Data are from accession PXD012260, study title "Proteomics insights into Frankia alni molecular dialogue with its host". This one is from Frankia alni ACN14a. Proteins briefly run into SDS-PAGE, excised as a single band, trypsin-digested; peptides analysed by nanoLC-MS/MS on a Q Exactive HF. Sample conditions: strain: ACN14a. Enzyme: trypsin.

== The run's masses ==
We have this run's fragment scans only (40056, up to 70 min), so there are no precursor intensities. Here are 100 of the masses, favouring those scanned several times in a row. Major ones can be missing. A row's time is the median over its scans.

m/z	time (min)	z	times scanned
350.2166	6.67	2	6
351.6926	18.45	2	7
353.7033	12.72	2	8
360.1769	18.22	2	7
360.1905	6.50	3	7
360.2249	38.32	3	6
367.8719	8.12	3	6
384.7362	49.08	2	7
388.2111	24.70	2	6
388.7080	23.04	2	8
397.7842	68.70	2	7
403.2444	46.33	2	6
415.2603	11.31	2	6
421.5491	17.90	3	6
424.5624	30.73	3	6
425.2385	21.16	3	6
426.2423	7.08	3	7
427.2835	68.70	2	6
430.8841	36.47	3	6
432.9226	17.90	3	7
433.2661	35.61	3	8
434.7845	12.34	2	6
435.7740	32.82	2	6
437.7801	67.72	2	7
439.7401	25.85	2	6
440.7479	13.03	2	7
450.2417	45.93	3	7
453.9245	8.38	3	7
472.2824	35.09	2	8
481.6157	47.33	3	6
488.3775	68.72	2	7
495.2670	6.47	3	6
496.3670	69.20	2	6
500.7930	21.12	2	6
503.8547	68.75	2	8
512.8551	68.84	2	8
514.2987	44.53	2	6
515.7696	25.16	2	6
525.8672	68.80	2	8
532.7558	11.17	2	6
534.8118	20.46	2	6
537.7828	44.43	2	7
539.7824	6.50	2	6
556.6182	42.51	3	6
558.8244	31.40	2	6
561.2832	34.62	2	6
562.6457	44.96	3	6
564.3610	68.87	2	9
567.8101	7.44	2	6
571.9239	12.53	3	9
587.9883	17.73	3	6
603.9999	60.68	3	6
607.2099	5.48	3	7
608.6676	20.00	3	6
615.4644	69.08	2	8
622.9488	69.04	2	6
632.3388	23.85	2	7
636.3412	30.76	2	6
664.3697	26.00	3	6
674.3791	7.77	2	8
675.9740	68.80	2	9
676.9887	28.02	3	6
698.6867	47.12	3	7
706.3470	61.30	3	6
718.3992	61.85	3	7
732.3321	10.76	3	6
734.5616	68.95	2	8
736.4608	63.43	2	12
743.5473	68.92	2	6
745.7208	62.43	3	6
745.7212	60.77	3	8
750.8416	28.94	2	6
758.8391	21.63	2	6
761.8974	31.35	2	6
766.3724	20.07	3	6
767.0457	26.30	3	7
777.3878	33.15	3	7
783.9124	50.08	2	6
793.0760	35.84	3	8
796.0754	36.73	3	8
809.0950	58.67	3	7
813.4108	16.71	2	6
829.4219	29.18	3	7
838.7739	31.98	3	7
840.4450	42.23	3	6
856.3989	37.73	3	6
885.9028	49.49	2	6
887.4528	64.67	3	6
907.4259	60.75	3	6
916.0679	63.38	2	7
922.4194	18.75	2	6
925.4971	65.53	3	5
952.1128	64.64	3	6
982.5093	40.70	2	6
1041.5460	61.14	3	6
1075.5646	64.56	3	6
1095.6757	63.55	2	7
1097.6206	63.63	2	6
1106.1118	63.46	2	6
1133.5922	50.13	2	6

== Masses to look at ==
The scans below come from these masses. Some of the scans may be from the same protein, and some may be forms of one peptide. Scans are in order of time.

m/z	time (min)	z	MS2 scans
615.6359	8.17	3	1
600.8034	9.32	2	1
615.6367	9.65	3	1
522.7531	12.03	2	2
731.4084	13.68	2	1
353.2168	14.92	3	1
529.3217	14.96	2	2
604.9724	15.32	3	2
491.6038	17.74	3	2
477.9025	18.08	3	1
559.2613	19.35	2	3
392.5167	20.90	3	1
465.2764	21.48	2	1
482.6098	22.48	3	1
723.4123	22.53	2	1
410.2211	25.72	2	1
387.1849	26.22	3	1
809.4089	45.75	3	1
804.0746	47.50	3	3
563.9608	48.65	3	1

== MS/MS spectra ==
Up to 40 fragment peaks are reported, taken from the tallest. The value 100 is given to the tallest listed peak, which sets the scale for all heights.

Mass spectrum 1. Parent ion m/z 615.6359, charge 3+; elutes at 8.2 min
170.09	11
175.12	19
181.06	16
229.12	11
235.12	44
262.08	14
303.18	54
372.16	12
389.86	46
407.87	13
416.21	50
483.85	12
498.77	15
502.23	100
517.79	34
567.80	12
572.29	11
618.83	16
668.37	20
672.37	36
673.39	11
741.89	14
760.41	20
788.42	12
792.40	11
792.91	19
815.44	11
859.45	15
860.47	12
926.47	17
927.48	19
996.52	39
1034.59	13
Ion assignments:
m/z 175.12: y1 +R
m/z 303.18: y2 +Q
m/z 672.37: y6
m/z 1034.59: y9 +PHK
m/z 517.79: y9^2
m/z 618.83: y11^2 +MA
m/z 668.37: y12^2 +V
m/z 741.89: y13^2 +M[+15.9949]
m/z 792.40: y14^2 +T
m/z 262.08: b2 +NM[+15.9949]
m/z 760.41: y14-CH4SO^2
m/z 792.91: y14^2 M+1
Possible peptides: {"NM[+15.9949]TM[+15.9949]VMAPHKGSKPQR": "98%"}

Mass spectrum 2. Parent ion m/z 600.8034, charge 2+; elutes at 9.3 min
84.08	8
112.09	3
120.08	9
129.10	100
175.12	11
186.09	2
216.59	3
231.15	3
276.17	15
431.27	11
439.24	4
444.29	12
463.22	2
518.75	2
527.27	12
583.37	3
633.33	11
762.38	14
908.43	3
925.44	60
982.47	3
Ion assignments:
m/z 175.12: y1 +R
m/z 431.27: y3 +QK
m/z 633.33: y5 +SD
m/z 762.38: y6 +E
m/z 925.44: y7 +Y
m/z 463.22: y7^2
m/z 527.27: y8^2 +K
m/z 276.17: b2 +FK
m/z 439.24: b3 +Y
m/z 518.75: y8-NH3^2
m/z 84.08: imm. K-NH3
m/z 112.09: imm. R-NH3
m/z 120.08: imm. F
Possible peptides: {"FKYESDQKR": "99%"}

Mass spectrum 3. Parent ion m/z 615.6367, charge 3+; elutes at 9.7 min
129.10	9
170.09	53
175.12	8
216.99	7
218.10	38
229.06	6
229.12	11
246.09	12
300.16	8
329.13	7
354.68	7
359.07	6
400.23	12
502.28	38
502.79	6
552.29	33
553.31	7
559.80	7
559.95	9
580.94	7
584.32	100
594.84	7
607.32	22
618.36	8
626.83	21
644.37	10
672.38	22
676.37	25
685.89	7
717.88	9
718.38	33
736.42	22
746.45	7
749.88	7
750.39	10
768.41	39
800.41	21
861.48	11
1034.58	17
The same precursor as scan 1. A modification may sit on another residue here, which would move the fragments between the two sites. Shared peaks include scan 1's y1, y6 and y9.
Ion assignments:
m/z 175.12: y1 +R
m/z 400.23: y3 +PQ
m/z 672.38: y6 +GSK
m/z 1034.58: y9 +PHK
m/z 553.31: y10^2 +A
m/z 626.83: y11^2 +M[+15.9949]
m/z 676.37: y12^2 +V
m/z 749.88: y13^2 +M[+15.9949]
m/z 800.41: y14^2 +T
m/z 246.09: b2 +NM
m/z 594.84: y11-CH4SO^2
m/z 644.37: y12-CH4SO^2
m/z 768.41: y14-CH4SO^2
m/z 229.06: b2-NH3
m/z 329.13: b3-H2O
m/z 218.10: a2
Possible peptides: {"NMTM[+15.9949]VM[+15.9949]APHKGSKPQR": "99%"}
Likely also present: LDAADKTVDRK, 2+, precursor 616.34. Ions: b2 229.12, b3 300.16, y5 618.36, y6 746.45, y7 861.48

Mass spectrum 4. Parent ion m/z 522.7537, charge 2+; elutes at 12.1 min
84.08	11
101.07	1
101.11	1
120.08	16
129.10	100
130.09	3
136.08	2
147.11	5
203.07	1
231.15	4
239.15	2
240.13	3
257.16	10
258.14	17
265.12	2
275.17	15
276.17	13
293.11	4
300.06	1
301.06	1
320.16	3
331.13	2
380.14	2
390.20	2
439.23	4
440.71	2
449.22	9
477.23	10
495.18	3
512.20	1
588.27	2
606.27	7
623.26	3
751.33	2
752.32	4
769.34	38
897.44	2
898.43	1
Compared with scan 2, the neutral mass is about 156.10 Da lighter. The peaks in common include that scan's b2 and b3. Shifted by that mass, divided by the ion's charge: scan 2's y3 to 275.17 (y2 here), y5 to 477.23 (y4 here), y6 to 606.27 (y5 here), y7 to 769.34 (y6 here), y8^2 to 449.22 (y7^2 here).
Ion assignments:
m/z 147.11: y1 +K
m/z 275.17: y2 +Q
m/z 390.20: y3 +D
m/z 477.23: y4 +S
m/z 606.27: y5 +E
m/z 769.34: y6 +Y
m/z 897.44: y7 +K
m/z 449.22: y7^2
m/z 276.17: b2 +FK
m/z 439.23: b3 +Y
m/z 129.10: y1-H2O
m/z 130.09: y1-NH3
m/z 257.16: y2-H2O
m/z 258.14: y2-NH3
m/z 588.27: y5-H2O
m/z 751.33: y6-H2O
m/z 440.71: y7-NH3^2
m/z 752.32: b6-H2O
m/z 203.07: internal-SD
m/z 265.12: internal-YE-CO
m/z 293.11: internal-YE
m/z 331.13: internal-SDQ
m/z 380.14: internal-YES
m/z 495.18: internal-YESD
m/z 84.08: imm. K-NH3
m/z 101.07: imm. Q
m/z 101.11: imm. K
m/z 120.08: imm. F
m/z 136.08: imm. Y
Possible peptides: {"FKYESDQK": "99%"}

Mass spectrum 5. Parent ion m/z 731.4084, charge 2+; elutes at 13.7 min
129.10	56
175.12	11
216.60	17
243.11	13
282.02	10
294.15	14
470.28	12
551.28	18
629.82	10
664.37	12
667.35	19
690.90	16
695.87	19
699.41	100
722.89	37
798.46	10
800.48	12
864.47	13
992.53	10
Ion assignments:
m/z 294.15: y2 +M[+15.9949]K
m/z 551.28: y4 +KE
m/z 664.37: y5 +I
m/z 864.47: y7 +TV
m/z 992.53: y8 +Q
m/z 667.35: y11^2 +NQV
m/z 470.28: b4
m/z 798.46: b7 +QTV
m/z 129.10: y1-H2O
m/z 800.48: y7-CH4SO
m/z 699.41: prec-CH4SO^2
m/z 722.89: prec-NH3^2
Possible peptides: {"KNQVQTVIKEM[+15.9949]K": "99%"}

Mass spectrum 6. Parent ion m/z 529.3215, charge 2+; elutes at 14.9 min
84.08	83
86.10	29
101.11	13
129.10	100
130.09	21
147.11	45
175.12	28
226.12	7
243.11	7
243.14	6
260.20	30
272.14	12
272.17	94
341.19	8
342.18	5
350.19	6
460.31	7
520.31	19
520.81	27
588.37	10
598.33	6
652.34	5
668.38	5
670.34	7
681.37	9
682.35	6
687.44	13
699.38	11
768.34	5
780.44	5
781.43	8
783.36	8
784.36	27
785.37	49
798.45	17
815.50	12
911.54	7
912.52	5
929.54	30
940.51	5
Compared with scan 5, this peptide measures about 404.17 Da lighter. Recurring here: scan 5's b7. Moved by the same mass: that scan's y5 to 260.20 (y2 here), y8 to 588.37 (y5 here).
Ion assignments:
m/z 147.11: y1 +K
m/z 260.20: y2 +I
m/z 460.31: y4 +TV
m/z 588.37: y5 +Q
m/z 687.44: y6 +V
m/z 815.50: y7 +Q
m/z 929.54: y8 +N
m/z 243.14: b2 +KN
m/z 598.33: b5 +QVQ
m/z 699.38: b6 +T
m/z 350.19: b6^2
m/z 798.45: b7 +V
m/z 911.54: b8 +I
m/z 129.10: y1-H2O
m/z 130.09: y1-NH3
m/z 912.52: y8-NH3
m/z 226.12: b2-NH3
m/z 681.37: b6-H2O
m/z 682.35: b6-NH3
m/z 341.19: b6-H2O^2
m/z 780.44: b7-H2O
m/z 781.43: b7-NH3
m/z 101.11: a1
m/z 520.81: prec-NH3^2
m/z 243.11: internal-NQ
m/z 342.18: internal-NQV
m/z 84.08: imm. K-NH3
m/z 86.10: imm. L/I
Possible peptides: {"KNQVQTVIK": "99%"}

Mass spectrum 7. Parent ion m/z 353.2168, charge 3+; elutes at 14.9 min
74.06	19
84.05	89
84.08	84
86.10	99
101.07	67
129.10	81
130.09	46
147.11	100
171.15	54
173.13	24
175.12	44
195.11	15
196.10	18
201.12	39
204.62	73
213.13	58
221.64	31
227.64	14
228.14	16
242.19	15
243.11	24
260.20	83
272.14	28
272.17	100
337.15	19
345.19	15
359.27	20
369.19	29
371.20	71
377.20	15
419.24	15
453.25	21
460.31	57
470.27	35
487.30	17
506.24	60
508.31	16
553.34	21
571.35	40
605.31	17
The same neutral mass as scan 6, at another charge and at about the same time. Shared peaks include scan 6's y1, y2 and y4.
Ion assignments:
m/z 147.11: y1 +K
m/z 74.06: y1^2
m/z 260.20: y2 +I
m/z 359.27: y3 +V
m/z 460.31: y4 +T
m/z 371.20: b3 +KNQ
m/z 470.27: b4 +V
m/z 129.10: y1-H2O
m/z 130.09: y1-NH3
m/z 242.19: y2-H2O
m/z 571.35: y5-NH3
m/z 453.25: b4-NH3
m/z 84.05: imm. Q-NH3
m/z 84.08: imm. K-NH3
m/z 86.10: imm. L/I
m/z 101.07: imm. Q
Possible peptides: {"KNQVQTVIK": "99%"}

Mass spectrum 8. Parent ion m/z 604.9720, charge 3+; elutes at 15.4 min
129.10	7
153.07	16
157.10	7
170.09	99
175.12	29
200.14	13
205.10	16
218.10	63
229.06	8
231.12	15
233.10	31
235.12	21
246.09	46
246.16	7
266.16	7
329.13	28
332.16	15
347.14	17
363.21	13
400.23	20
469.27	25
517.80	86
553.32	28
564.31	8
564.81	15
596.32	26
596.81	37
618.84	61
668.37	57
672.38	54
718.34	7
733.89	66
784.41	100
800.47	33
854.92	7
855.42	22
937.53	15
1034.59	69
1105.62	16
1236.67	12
Against scan 1, this peptide measures about 31.99 Da lighter. The peaks in common include that scan's y1, y6, y9, y9^2, y11^2 and y12^2.
Ion assignments:
m/z 175.12: y1 +R
m/z 400.23: y3 +PQ
m/z 672.38: y6 +GSK
m/z 800.47: y7 +K
m/z 937.53: y8 +H
m/z 469.27: y8^2
m/z 1034.59: y9 +P
m/z 517.80: y9^2
m/z 1105.62: y10 +A
m/z 553.32: y10^2
m/z 1236.67: y11 +M
m/z 618.84: y11^2
m/z 668.37: y12^2 +V
m/z 733.89: y13^2 +M
m/z 784.41: y14^2 +T
m/z 246.09: b2 +NM
m/z 347.14: b3 +T
m/z 229.06: b2-NH3
m/z 329.13: b3-H2O
m/z 218.10: a2
m/z 205.10: internal-MT-CO
m/z 231.12: internal-MV
m/z 233.10: internal-MT
m/z 235.12: internal-PH
m/z 266.16: internal-HK
m/z 332.16: internal-TMV
m/z 363.21: internal-PHK
Possible peptides: {"NMTMVMAPHKGSKPQR": "99%"}

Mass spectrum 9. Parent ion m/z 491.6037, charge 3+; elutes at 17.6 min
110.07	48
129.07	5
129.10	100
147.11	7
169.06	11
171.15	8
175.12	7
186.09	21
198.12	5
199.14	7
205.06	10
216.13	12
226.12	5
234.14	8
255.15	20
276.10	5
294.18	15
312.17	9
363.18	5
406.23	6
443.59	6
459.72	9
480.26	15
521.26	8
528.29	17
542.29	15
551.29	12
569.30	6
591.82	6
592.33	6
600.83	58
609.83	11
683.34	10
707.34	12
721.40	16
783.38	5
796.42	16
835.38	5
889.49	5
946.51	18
Ion assignments:
m/z 255.15: y2 +HV
m/z 312.17: y3 +G
m/z 480.26: y5 +PA
m/z 600.83: y11^2
m/z 443.59: y12^3 +K
m/z 609.83: b12^2
m/z 591.82: y11-H2O^2
m/z 226.12: internal-PAG
m/z 363.18: internal-PAGH
m/z 721.40: internal-PQRLPE
m/z 110.07: imm. H
m/z 592.33: y11-H2O^2 M+1
Possible peptides: {"GSKPQRLPEPAGHV": "90%"}
Likely also present: GQLNYSTAK, 2+, precursor 491.25. Ions: y1 147.11, b2 186.09, y4 406.23, y5 569.30, y6 683.34, y7 796.42

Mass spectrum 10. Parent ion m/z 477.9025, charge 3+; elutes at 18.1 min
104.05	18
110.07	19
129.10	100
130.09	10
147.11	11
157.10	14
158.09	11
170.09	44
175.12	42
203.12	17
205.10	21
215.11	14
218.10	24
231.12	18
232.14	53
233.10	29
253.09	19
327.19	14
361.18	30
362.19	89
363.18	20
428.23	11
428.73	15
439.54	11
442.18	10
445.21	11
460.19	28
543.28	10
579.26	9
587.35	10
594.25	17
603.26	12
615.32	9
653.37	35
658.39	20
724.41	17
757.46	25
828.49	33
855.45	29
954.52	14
Against scan 8, the neutral mass is about 381.21 Da lighter. Moved by the same mass, divided by the ion's charge: that scan's y9 to 653.37 (y6 here), y9^2 to 327.19 (y6^2 here), y10 to 724.41 (y7 here), y11 to 855.45 (y8 here), y11^2 to 428.23 (y8^2 here).
Ion assignments:
m/z 147.11: y1 +K
m/z 653.37: y6
m/z 327.19: y6^2
m/z 724.41: y7 +A
m/z 855.45: y8 +M
m/z 428.23: y8^2
m/z 954.52: y9 +V
m/z 543.28: y10^2 +M
m/z 129.10: y1-H2O
m/z 130.09: y1-NH3
m/z 218.10: a2
m/z 104.05: imm. M
m/z 110.07: imm. H
Possible peptides: {"NMTMVMAPHKGSK": "99%"}

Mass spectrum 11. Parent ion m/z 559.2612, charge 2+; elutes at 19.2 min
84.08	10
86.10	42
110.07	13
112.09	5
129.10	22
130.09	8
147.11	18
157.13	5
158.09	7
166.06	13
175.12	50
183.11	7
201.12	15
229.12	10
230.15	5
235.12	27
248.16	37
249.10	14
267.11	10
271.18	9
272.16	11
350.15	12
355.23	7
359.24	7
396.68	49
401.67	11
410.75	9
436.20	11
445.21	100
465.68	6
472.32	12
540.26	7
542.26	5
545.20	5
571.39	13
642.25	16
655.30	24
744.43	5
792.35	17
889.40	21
Ion assignments:
m/z 147.11: y1 +K
m/z 248.16: y2 +T
m/z 540.26: y4 +YE
m/z 655.30: y5 +D
m/z 792.35: y6 +H
m/z 396.68: y6^2
m/z 889.40: y7 +P
m/z 445.21: y7^2
m/z 229.12: b2 +ID
m/z 129.10: y1-H2O
m/z 130.09: y1-NH3
m/z 230.15: y2-H2O
m/z 436.20: y7-H2O^2
m/z 201.12: a2
m/z 235.12: internal-PH
m/z 350.15: internal-DPH
m/z 545.20: internal-HDYE
m/z 642.25: internal-PHDYE
m/z 84.08: imm. K-NH3
m/z 86.10: imm. L/I
m/z 110.07: imm. H
Possible peptides: {"IDPHDYETK": "99%"}

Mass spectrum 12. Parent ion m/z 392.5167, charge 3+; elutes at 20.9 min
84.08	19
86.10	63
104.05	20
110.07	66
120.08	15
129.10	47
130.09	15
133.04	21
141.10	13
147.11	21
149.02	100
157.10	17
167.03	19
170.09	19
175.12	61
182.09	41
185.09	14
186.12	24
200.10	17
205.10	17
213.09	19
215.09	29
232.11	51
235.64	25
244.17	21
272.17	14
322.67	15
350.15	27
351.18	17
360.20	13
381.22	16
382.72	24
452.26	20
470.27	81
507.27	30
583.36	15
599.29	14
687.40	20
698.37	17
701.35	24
Against scan 10, the neutral mass is about 256.16 Da lighter. Shared peaks include scan 10's y1. Moved by the same mass: that scan's y8 to 599.29 (y5 here), y9 to 698.37 (y6 here).
Ion assignments:
m/z 147.11: y1 +K
m/z 381.22: y3 +PH
m/z 452.26: y4 +A
m/z 599.29: y5 +M[+15.9949]
m/z 698.37: y6 +V
m/z 129.10: y1-H2O
m/z 130.09: y1-NH3
m/z 84.08: imm. K-NH3
m/z 104.05: imm. M
m/z 110.07: imm. H
Possible peptides: {"NMTMVM[+15.9949]APHK": "99%"}

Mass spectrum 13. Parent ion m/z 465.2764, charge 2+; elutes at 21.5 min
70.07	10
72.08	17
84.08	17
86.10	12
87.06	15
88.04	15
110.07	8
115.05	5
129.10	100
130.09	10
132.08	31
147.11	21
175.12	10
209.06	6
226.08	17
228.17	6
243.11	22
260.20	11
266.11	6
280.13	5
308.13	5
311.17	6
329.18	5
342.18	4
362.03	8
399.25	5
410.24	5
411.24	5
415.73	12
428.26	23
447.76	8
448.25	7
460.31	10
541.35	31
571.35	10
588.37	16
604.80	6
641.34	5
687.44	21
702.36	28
Against scan 6, the neutral mass is about 128.09 Da lighter. Recurring here: that scan's y1, y2, y4, y5 and y6.
Ion assignments:
m/z 147.11: y1 +K
m/z 260.20: y2 +I
m/z 460.31: y4 +TV
m/z 588.37: y5 +Q
m/z 687.44: y6 +V
m/z 243.11: b2 +NQ
m/z 342.18: b3 +V
m/z 129.10: y1-H2O
m/z 130.09: y1-NH3
m/z 571.35: y5-NH3
m/z 399.25: y7-H2O^2
m/z 226.08: b2-NH3
m/z 87.06: a1
m/z 311.17: internal-VQT-H2O
m/z 329.18: internal-VQT
m/z 72.08: imm. V
m/z 84.08: imm. K-NH3
m/z 86.10: imm. L/I
Possible peptides: {"NQVQTVIK": "99%"}

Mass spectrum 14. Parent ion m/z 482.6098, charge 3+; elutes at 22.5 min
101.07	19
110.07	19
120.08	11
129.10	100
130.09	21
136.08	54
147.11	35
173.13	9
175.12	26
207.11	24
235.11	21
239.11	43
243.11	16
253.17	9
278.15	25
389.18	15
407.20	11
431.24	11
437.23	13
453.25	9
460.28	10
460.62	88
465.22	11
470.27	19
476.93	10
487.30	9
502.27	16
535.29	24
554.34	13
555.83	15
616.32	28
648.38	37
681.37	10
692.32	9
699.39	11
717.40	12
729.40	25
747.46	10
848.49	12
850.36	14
Relative to scan 5, the neutral mass is about 15.99 Da lighter. Shared peaks include that scan's b4. Moved by the same mass: that scan's y2 to 278.15, y4 to 535.29, y5 to 648.38, y7 to 848.49.
Ion assignments:
m/z 147.11: y1 +K
m/z 278.15: y2 +M
m/z 407.20: y3 +E
m/z 535.29: y4 +K
m/z 648.38: y5 +I
m/z 848.49: y7 +TV
m/z 470.27: b4
m/z 699.39: b6 +QT
m/z 129.10: y1-H2O
m/z 130.09: y1-NH3
m/z 389.18: y3-H2O
m/z 453.25: b4-NH3
m/z 681.37: b6-H2O
m/z 476.93: prec-NH3^3
m/z 101.07: imm. Q
Possible peptides: {"KNQVQTVIKEMK": "99%"}
Likely also present: YALNAANAR, 2+, precursor 482.25. Ions: y1 175.12, b2 235.11, y4 431.24, y5 502.27, y6 616.32, y7 729.40

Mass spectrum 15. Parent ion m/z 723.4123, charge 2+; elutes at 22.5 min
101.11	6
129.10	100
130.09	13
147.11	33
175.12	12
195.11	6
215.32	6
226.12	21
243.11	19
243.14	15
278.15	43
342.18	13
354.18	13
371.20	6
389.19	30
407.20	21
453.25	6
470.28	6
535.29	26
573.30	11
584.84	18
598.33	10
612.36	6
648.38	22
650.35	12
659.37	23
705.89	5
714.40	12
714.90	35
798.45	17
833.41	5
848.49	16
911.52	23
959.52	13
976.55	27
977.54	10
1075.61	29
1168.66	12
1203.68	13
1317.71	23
Same neutral mass as scan 14, in a different charge state and at about the same time. Shared peaks include that scan's b4, y1, y2, y3, y4, y5 and y7.
Ion assignments:
m/z 147.11: y1 +K
m/z 278.15: y2 +M
m/z 407.20: y3 +E
m/z 535.29: y4 +K
m/z 648.38: y5 +I
m/z 848.49: y7 +TV
m/z 976.55: y8 +Q
m/z 1075.61: y9 +V
m/z 1203.68: y10 +Q
m/z 1317.71: y11 +N
m/z 659.37: y11^2
m/z 243.14: b2 +KN
m/z 371.20: b3 +Q
m/z 470.28: b4 +V
m/z 598.33: b5 +Q
m/z 798.45: b7 +TV
m/z 911.52: b8 +I
m/z 1168.66: b10 +KE
m/z 584.84: b10^2
m/z 650.35: b11^2 +M
m/z 129.10: y1-H2O
m/z 130.09: y1-NH3
m/z 389.19: y3-H2O
m/z 959.52: y8-NH3
m/z 226.12: b2-NH3
m/z 354.18: b3-NH3
m/z 453.25: b4-NH3
m/z 101.11: a1
m/z 714.40: prec-H2O^2
m/z 714.90: prec-NH3^2
m/z 243.11: internal-NQ
m/z 342.18: internal-NQV
Possible peptides: {"KNQVQTVIKEMK": "99%"}

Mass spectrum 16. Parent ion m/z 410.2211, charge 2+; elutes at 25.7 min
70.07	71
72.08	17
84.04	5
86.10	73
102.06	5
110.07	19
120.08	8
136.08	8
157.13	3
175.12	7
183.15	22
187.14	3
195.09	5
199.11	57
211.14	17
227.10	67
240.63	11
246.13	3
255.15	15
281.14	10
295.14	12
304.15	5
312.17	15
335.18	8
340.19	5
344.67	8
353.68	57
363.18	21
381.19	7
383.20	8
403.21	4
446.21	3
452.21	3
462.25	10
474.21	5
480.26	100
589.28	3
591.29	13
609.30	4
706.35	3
Compared with scan 9, the neutral mass is about 653.36 Da lighter. Shared peaks include scan 9's y2, y3 and y5.
Ion assignments:
m/z 255.15: y2 +HV
m/z 312.17: y3 +G
m/z 383.20: y4 +A
m/z 480.26: y5 +P
m/z 240.63: y5^2
m/z 609.30: y6 +E
m/z 706.35: y7 +P
m/z 353.68: y7^2
m/z 211.14: b2 +LP
m/z 340.19: b3 +E
m/z 591.29: y6-H2O
m/z 344.67: y7-H2O^2
m/z 183.15: a2
m/z 195.09: internal-GH
m/z 199.11: internal-PE-CO
m/z 227.10: internal-PE
m/z 363.18: internal-PAGH
m/z 452.21: internal-PEPAG
m/z 589.28: internal-PEPAGH
m/z 70.07: imm. P
m/z 72.08: imm. V
m/z 84.04: imm. E-H2O
m/z 86.10: imm. L/I
m/z 102.06: imm. E
m/z 110.07: imm. H
Possible peptides: {"LPEPAGHV": "99%"}

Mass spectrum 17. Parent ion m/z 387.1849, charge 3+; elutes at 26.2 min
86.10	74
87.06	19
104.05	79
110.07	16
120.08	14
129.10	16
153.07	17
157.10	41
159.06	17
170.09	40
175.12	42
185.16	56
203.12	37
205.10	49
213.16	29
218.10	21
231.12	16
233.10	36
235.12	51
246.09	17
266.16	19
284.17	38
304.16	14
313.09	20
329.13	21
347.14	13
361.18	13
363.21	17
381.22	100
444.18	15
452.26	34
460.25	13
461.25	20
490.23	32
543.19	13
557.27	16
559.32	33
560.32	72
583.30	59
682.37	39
Compared with scan 12, this peptide measures about 16.00 Da lighter. Recurring here: scan 12's y3 and y4. Shifted by that mass: scan 12's y5 to 583.30, y6 to 682.37.
Ion assignments:
m/z 284.17: y2 +HK
m/z 381.22: y3 +P
m/z 452.26: y4 +A
m/z 583.30: y5 +M
m/z 682.37: y6 +V
m/z 246.09: b2 +NM
m/z 347.14: b3 +T
m/z 129.10: y1-H2O
m/z 266.16: y2-H2O
m/z 363.21: y3-H2O
m/z 329.13: b3-H2O
m/z 87.06: a1
m/z 218.10: a2
m/z 104.05: imm. M
m/z 110.07: imm. H
Possible peptides: {"NMTMVMAPHK": "99%"}

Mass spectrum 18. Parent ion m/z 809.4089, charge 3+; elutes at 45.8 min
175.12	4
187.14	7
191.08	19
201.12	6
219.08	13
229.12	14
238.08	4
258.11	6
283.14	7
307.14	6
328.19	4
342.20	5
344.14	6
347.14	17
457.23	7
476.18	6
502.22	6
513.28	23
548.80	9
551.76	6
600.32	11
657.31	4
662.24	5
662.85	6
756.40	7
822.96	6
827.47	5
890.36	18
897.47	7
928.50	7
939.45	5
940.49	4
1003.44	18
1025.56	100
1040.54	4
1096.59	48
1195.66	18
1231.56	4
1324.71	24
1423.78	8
Ion assignments:
m/z 307.14: y2 +C[+57.0215]K
m/z 600.32: y5 +PPV
m/z 928.50: y8 +TAR
m/z 1025.56: y9 +P
m/z 513.28: y9^2
m/z 1096.59: y10 +A
m/z 548.80: y10^2
m/z 1195.66: y11 +V
m/z 1324.71: y12 +E
m/z 662.85: y12^2
m/z 1423.78: y13 +V
m/z 940.49: y17^2
m/z 1040.54: y19^2 +EA
m/z 219.08: b2 +M[+15.9949]A
m/z 347.14: b3 +Q
m/z 476.18: b4 +E
m/z 662.24: b6 +AD
m/z 890.36: b8 +LD
m/z 1003.44: b9 +L
m/z 1231.56: b11 +VE
m/z 283.14: b3-CH4SO
m/z 191.08: a2
m/z 201.12: internal-DL-CO
m/z 229.12: internal-DL
m/z 258.11: internal-QE
m/z 328.19: internal-DLV
m/z 342.20: internal-LDL
m/z 344.14: internal-DLD
m/z 457.23: internal-DLDL
Possible peptides: {"M[+15.9949]AQEADLDLVEVAPTARPPVC[+57.0215]K": "99%"}

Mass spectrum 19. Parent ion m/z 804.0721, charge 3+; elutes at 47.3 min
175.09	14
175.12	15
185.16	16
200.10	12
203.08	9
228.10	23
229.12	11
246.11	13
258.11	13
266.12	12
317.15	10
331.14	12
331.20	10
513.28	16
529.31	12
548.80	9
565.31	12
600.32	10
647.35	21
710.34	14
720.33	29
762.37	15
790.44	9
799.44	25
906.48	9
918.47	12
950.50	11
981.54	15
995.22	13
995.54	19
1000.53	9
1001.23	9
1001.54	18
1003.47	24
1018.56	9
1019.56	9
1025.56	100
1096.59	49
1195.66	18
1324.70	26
Against scan 18, the neutral mass is about 16.01 Da lighter. Shared peaks include scan 18's y5, y9, y9^2, y10, y10^2, y11 and y12.
Ion assignments:
m/z 600.32: y5
m/z 1025.56: y9
m/z 513.28: y9^2
m/z 1096.59: y10 +A
m/z 548.80: y10^2
m/z 1195.66: y11 +V
m/z 1324.70: y12 +E
m/z 203.08: b2 +MA
m/z 331.14: b3 +Q
m/z 175.09: a2
Possible peptides: {"MAQEADLDLVEVAPTARPPVC[+57.0215]K": "90%"}

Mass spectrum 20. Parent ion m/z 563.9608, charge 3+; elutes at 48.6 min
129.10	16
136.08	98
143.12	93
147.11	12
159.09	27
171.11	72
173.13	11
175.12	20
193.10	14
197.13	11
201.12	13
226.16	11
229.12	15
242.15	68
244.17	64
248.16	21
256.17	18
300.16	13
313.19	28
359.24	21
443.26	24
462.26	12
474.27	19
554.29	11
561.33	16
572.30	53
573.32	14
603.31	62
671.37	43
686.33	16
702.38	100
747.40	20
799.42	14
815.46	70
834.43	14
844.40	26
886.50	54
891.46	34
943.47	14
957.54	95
Ion assignments:
m/z 147.11: y1 +K
m/z 244.17: y2 +P
m/z 443.26: y4 +AQ
m/z 572.30: y5 +E
m/z 671.37: y6 +V
m/z 834.43: y7 +Y
m/z 891.46: y8 +G
m/z 201.12: b2 +LS
m/z 686.33: b7
m/z 799.42: b8 +L
m/z 129.10: y1-H2O
m/z 226.16: y2-H2O
m/z 554.29: y5-H2O
m/z 173.13: a2
m/z 300.16: internal-VAE
m/z 136.08: imm. Y
Possible peptides: {"LSADVAELGYVEAQPK": "99%"}

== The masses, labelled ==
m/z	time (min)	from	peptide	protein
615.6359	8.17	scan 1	NM[+15.9949]TM[+15.9949]VMAPHKGSKPQR	infC
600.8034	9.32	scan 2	FKYESDQKR	infC
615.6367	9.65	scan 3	NMTM[+15.9949]VM[+15.9949]APHKGSKPQR	infC
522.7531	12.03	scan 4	FKYESDQK	infC
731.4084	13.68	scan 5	KNQVQTVIKEM[+15.9949]K	infC
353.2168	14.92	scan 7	KNQVQTVIK	infC
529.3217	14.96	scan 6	KNQVQTVIK	infC
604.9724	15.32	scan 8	NMTMVMAPHKGSKPQR	infC
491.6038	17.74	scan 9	GSKPQRLPEPAGHV	infC
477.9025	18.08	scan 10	NMTMVMAPHKGSK	infC
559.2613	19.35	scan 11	IDPHDYETK	infC
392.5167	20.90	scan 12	NMTMVM[+15.9949]APHK	infC
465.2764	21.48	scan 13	NQVQTVIK	infC
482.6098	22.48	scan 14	KNQVQTVIKEMK	infC
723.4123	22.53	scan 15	KNQVQTVIKEMK	infC
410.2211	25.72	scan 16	LPEPAGHV	infC
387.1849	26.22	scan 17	NMTMVMAPHK	infC
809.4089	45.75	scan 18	M[+15.9949]AQEADLDLVEVAPTARPPVC[+57.0215]K	infC
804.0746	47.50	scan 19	MAQEADLDLVEVAPTARPPVC[+57.0215]K	infC
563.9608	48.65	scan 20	LSADVAELGYVEAQPK	infC

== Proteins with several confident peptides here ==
- Scans 1, 2, 3, 4, 5, 6, 7, 8, 9, 10, 11, 12, 13, 14, 15, 16, 17, 18, 19 and 20: 13 peptides of Translation initiation factor IF-3 (infC, Q0RF98). These scans cover residues 1-22, 29-37, 42-53, 58-66, 104-119 and 124-147 of its 147 residues.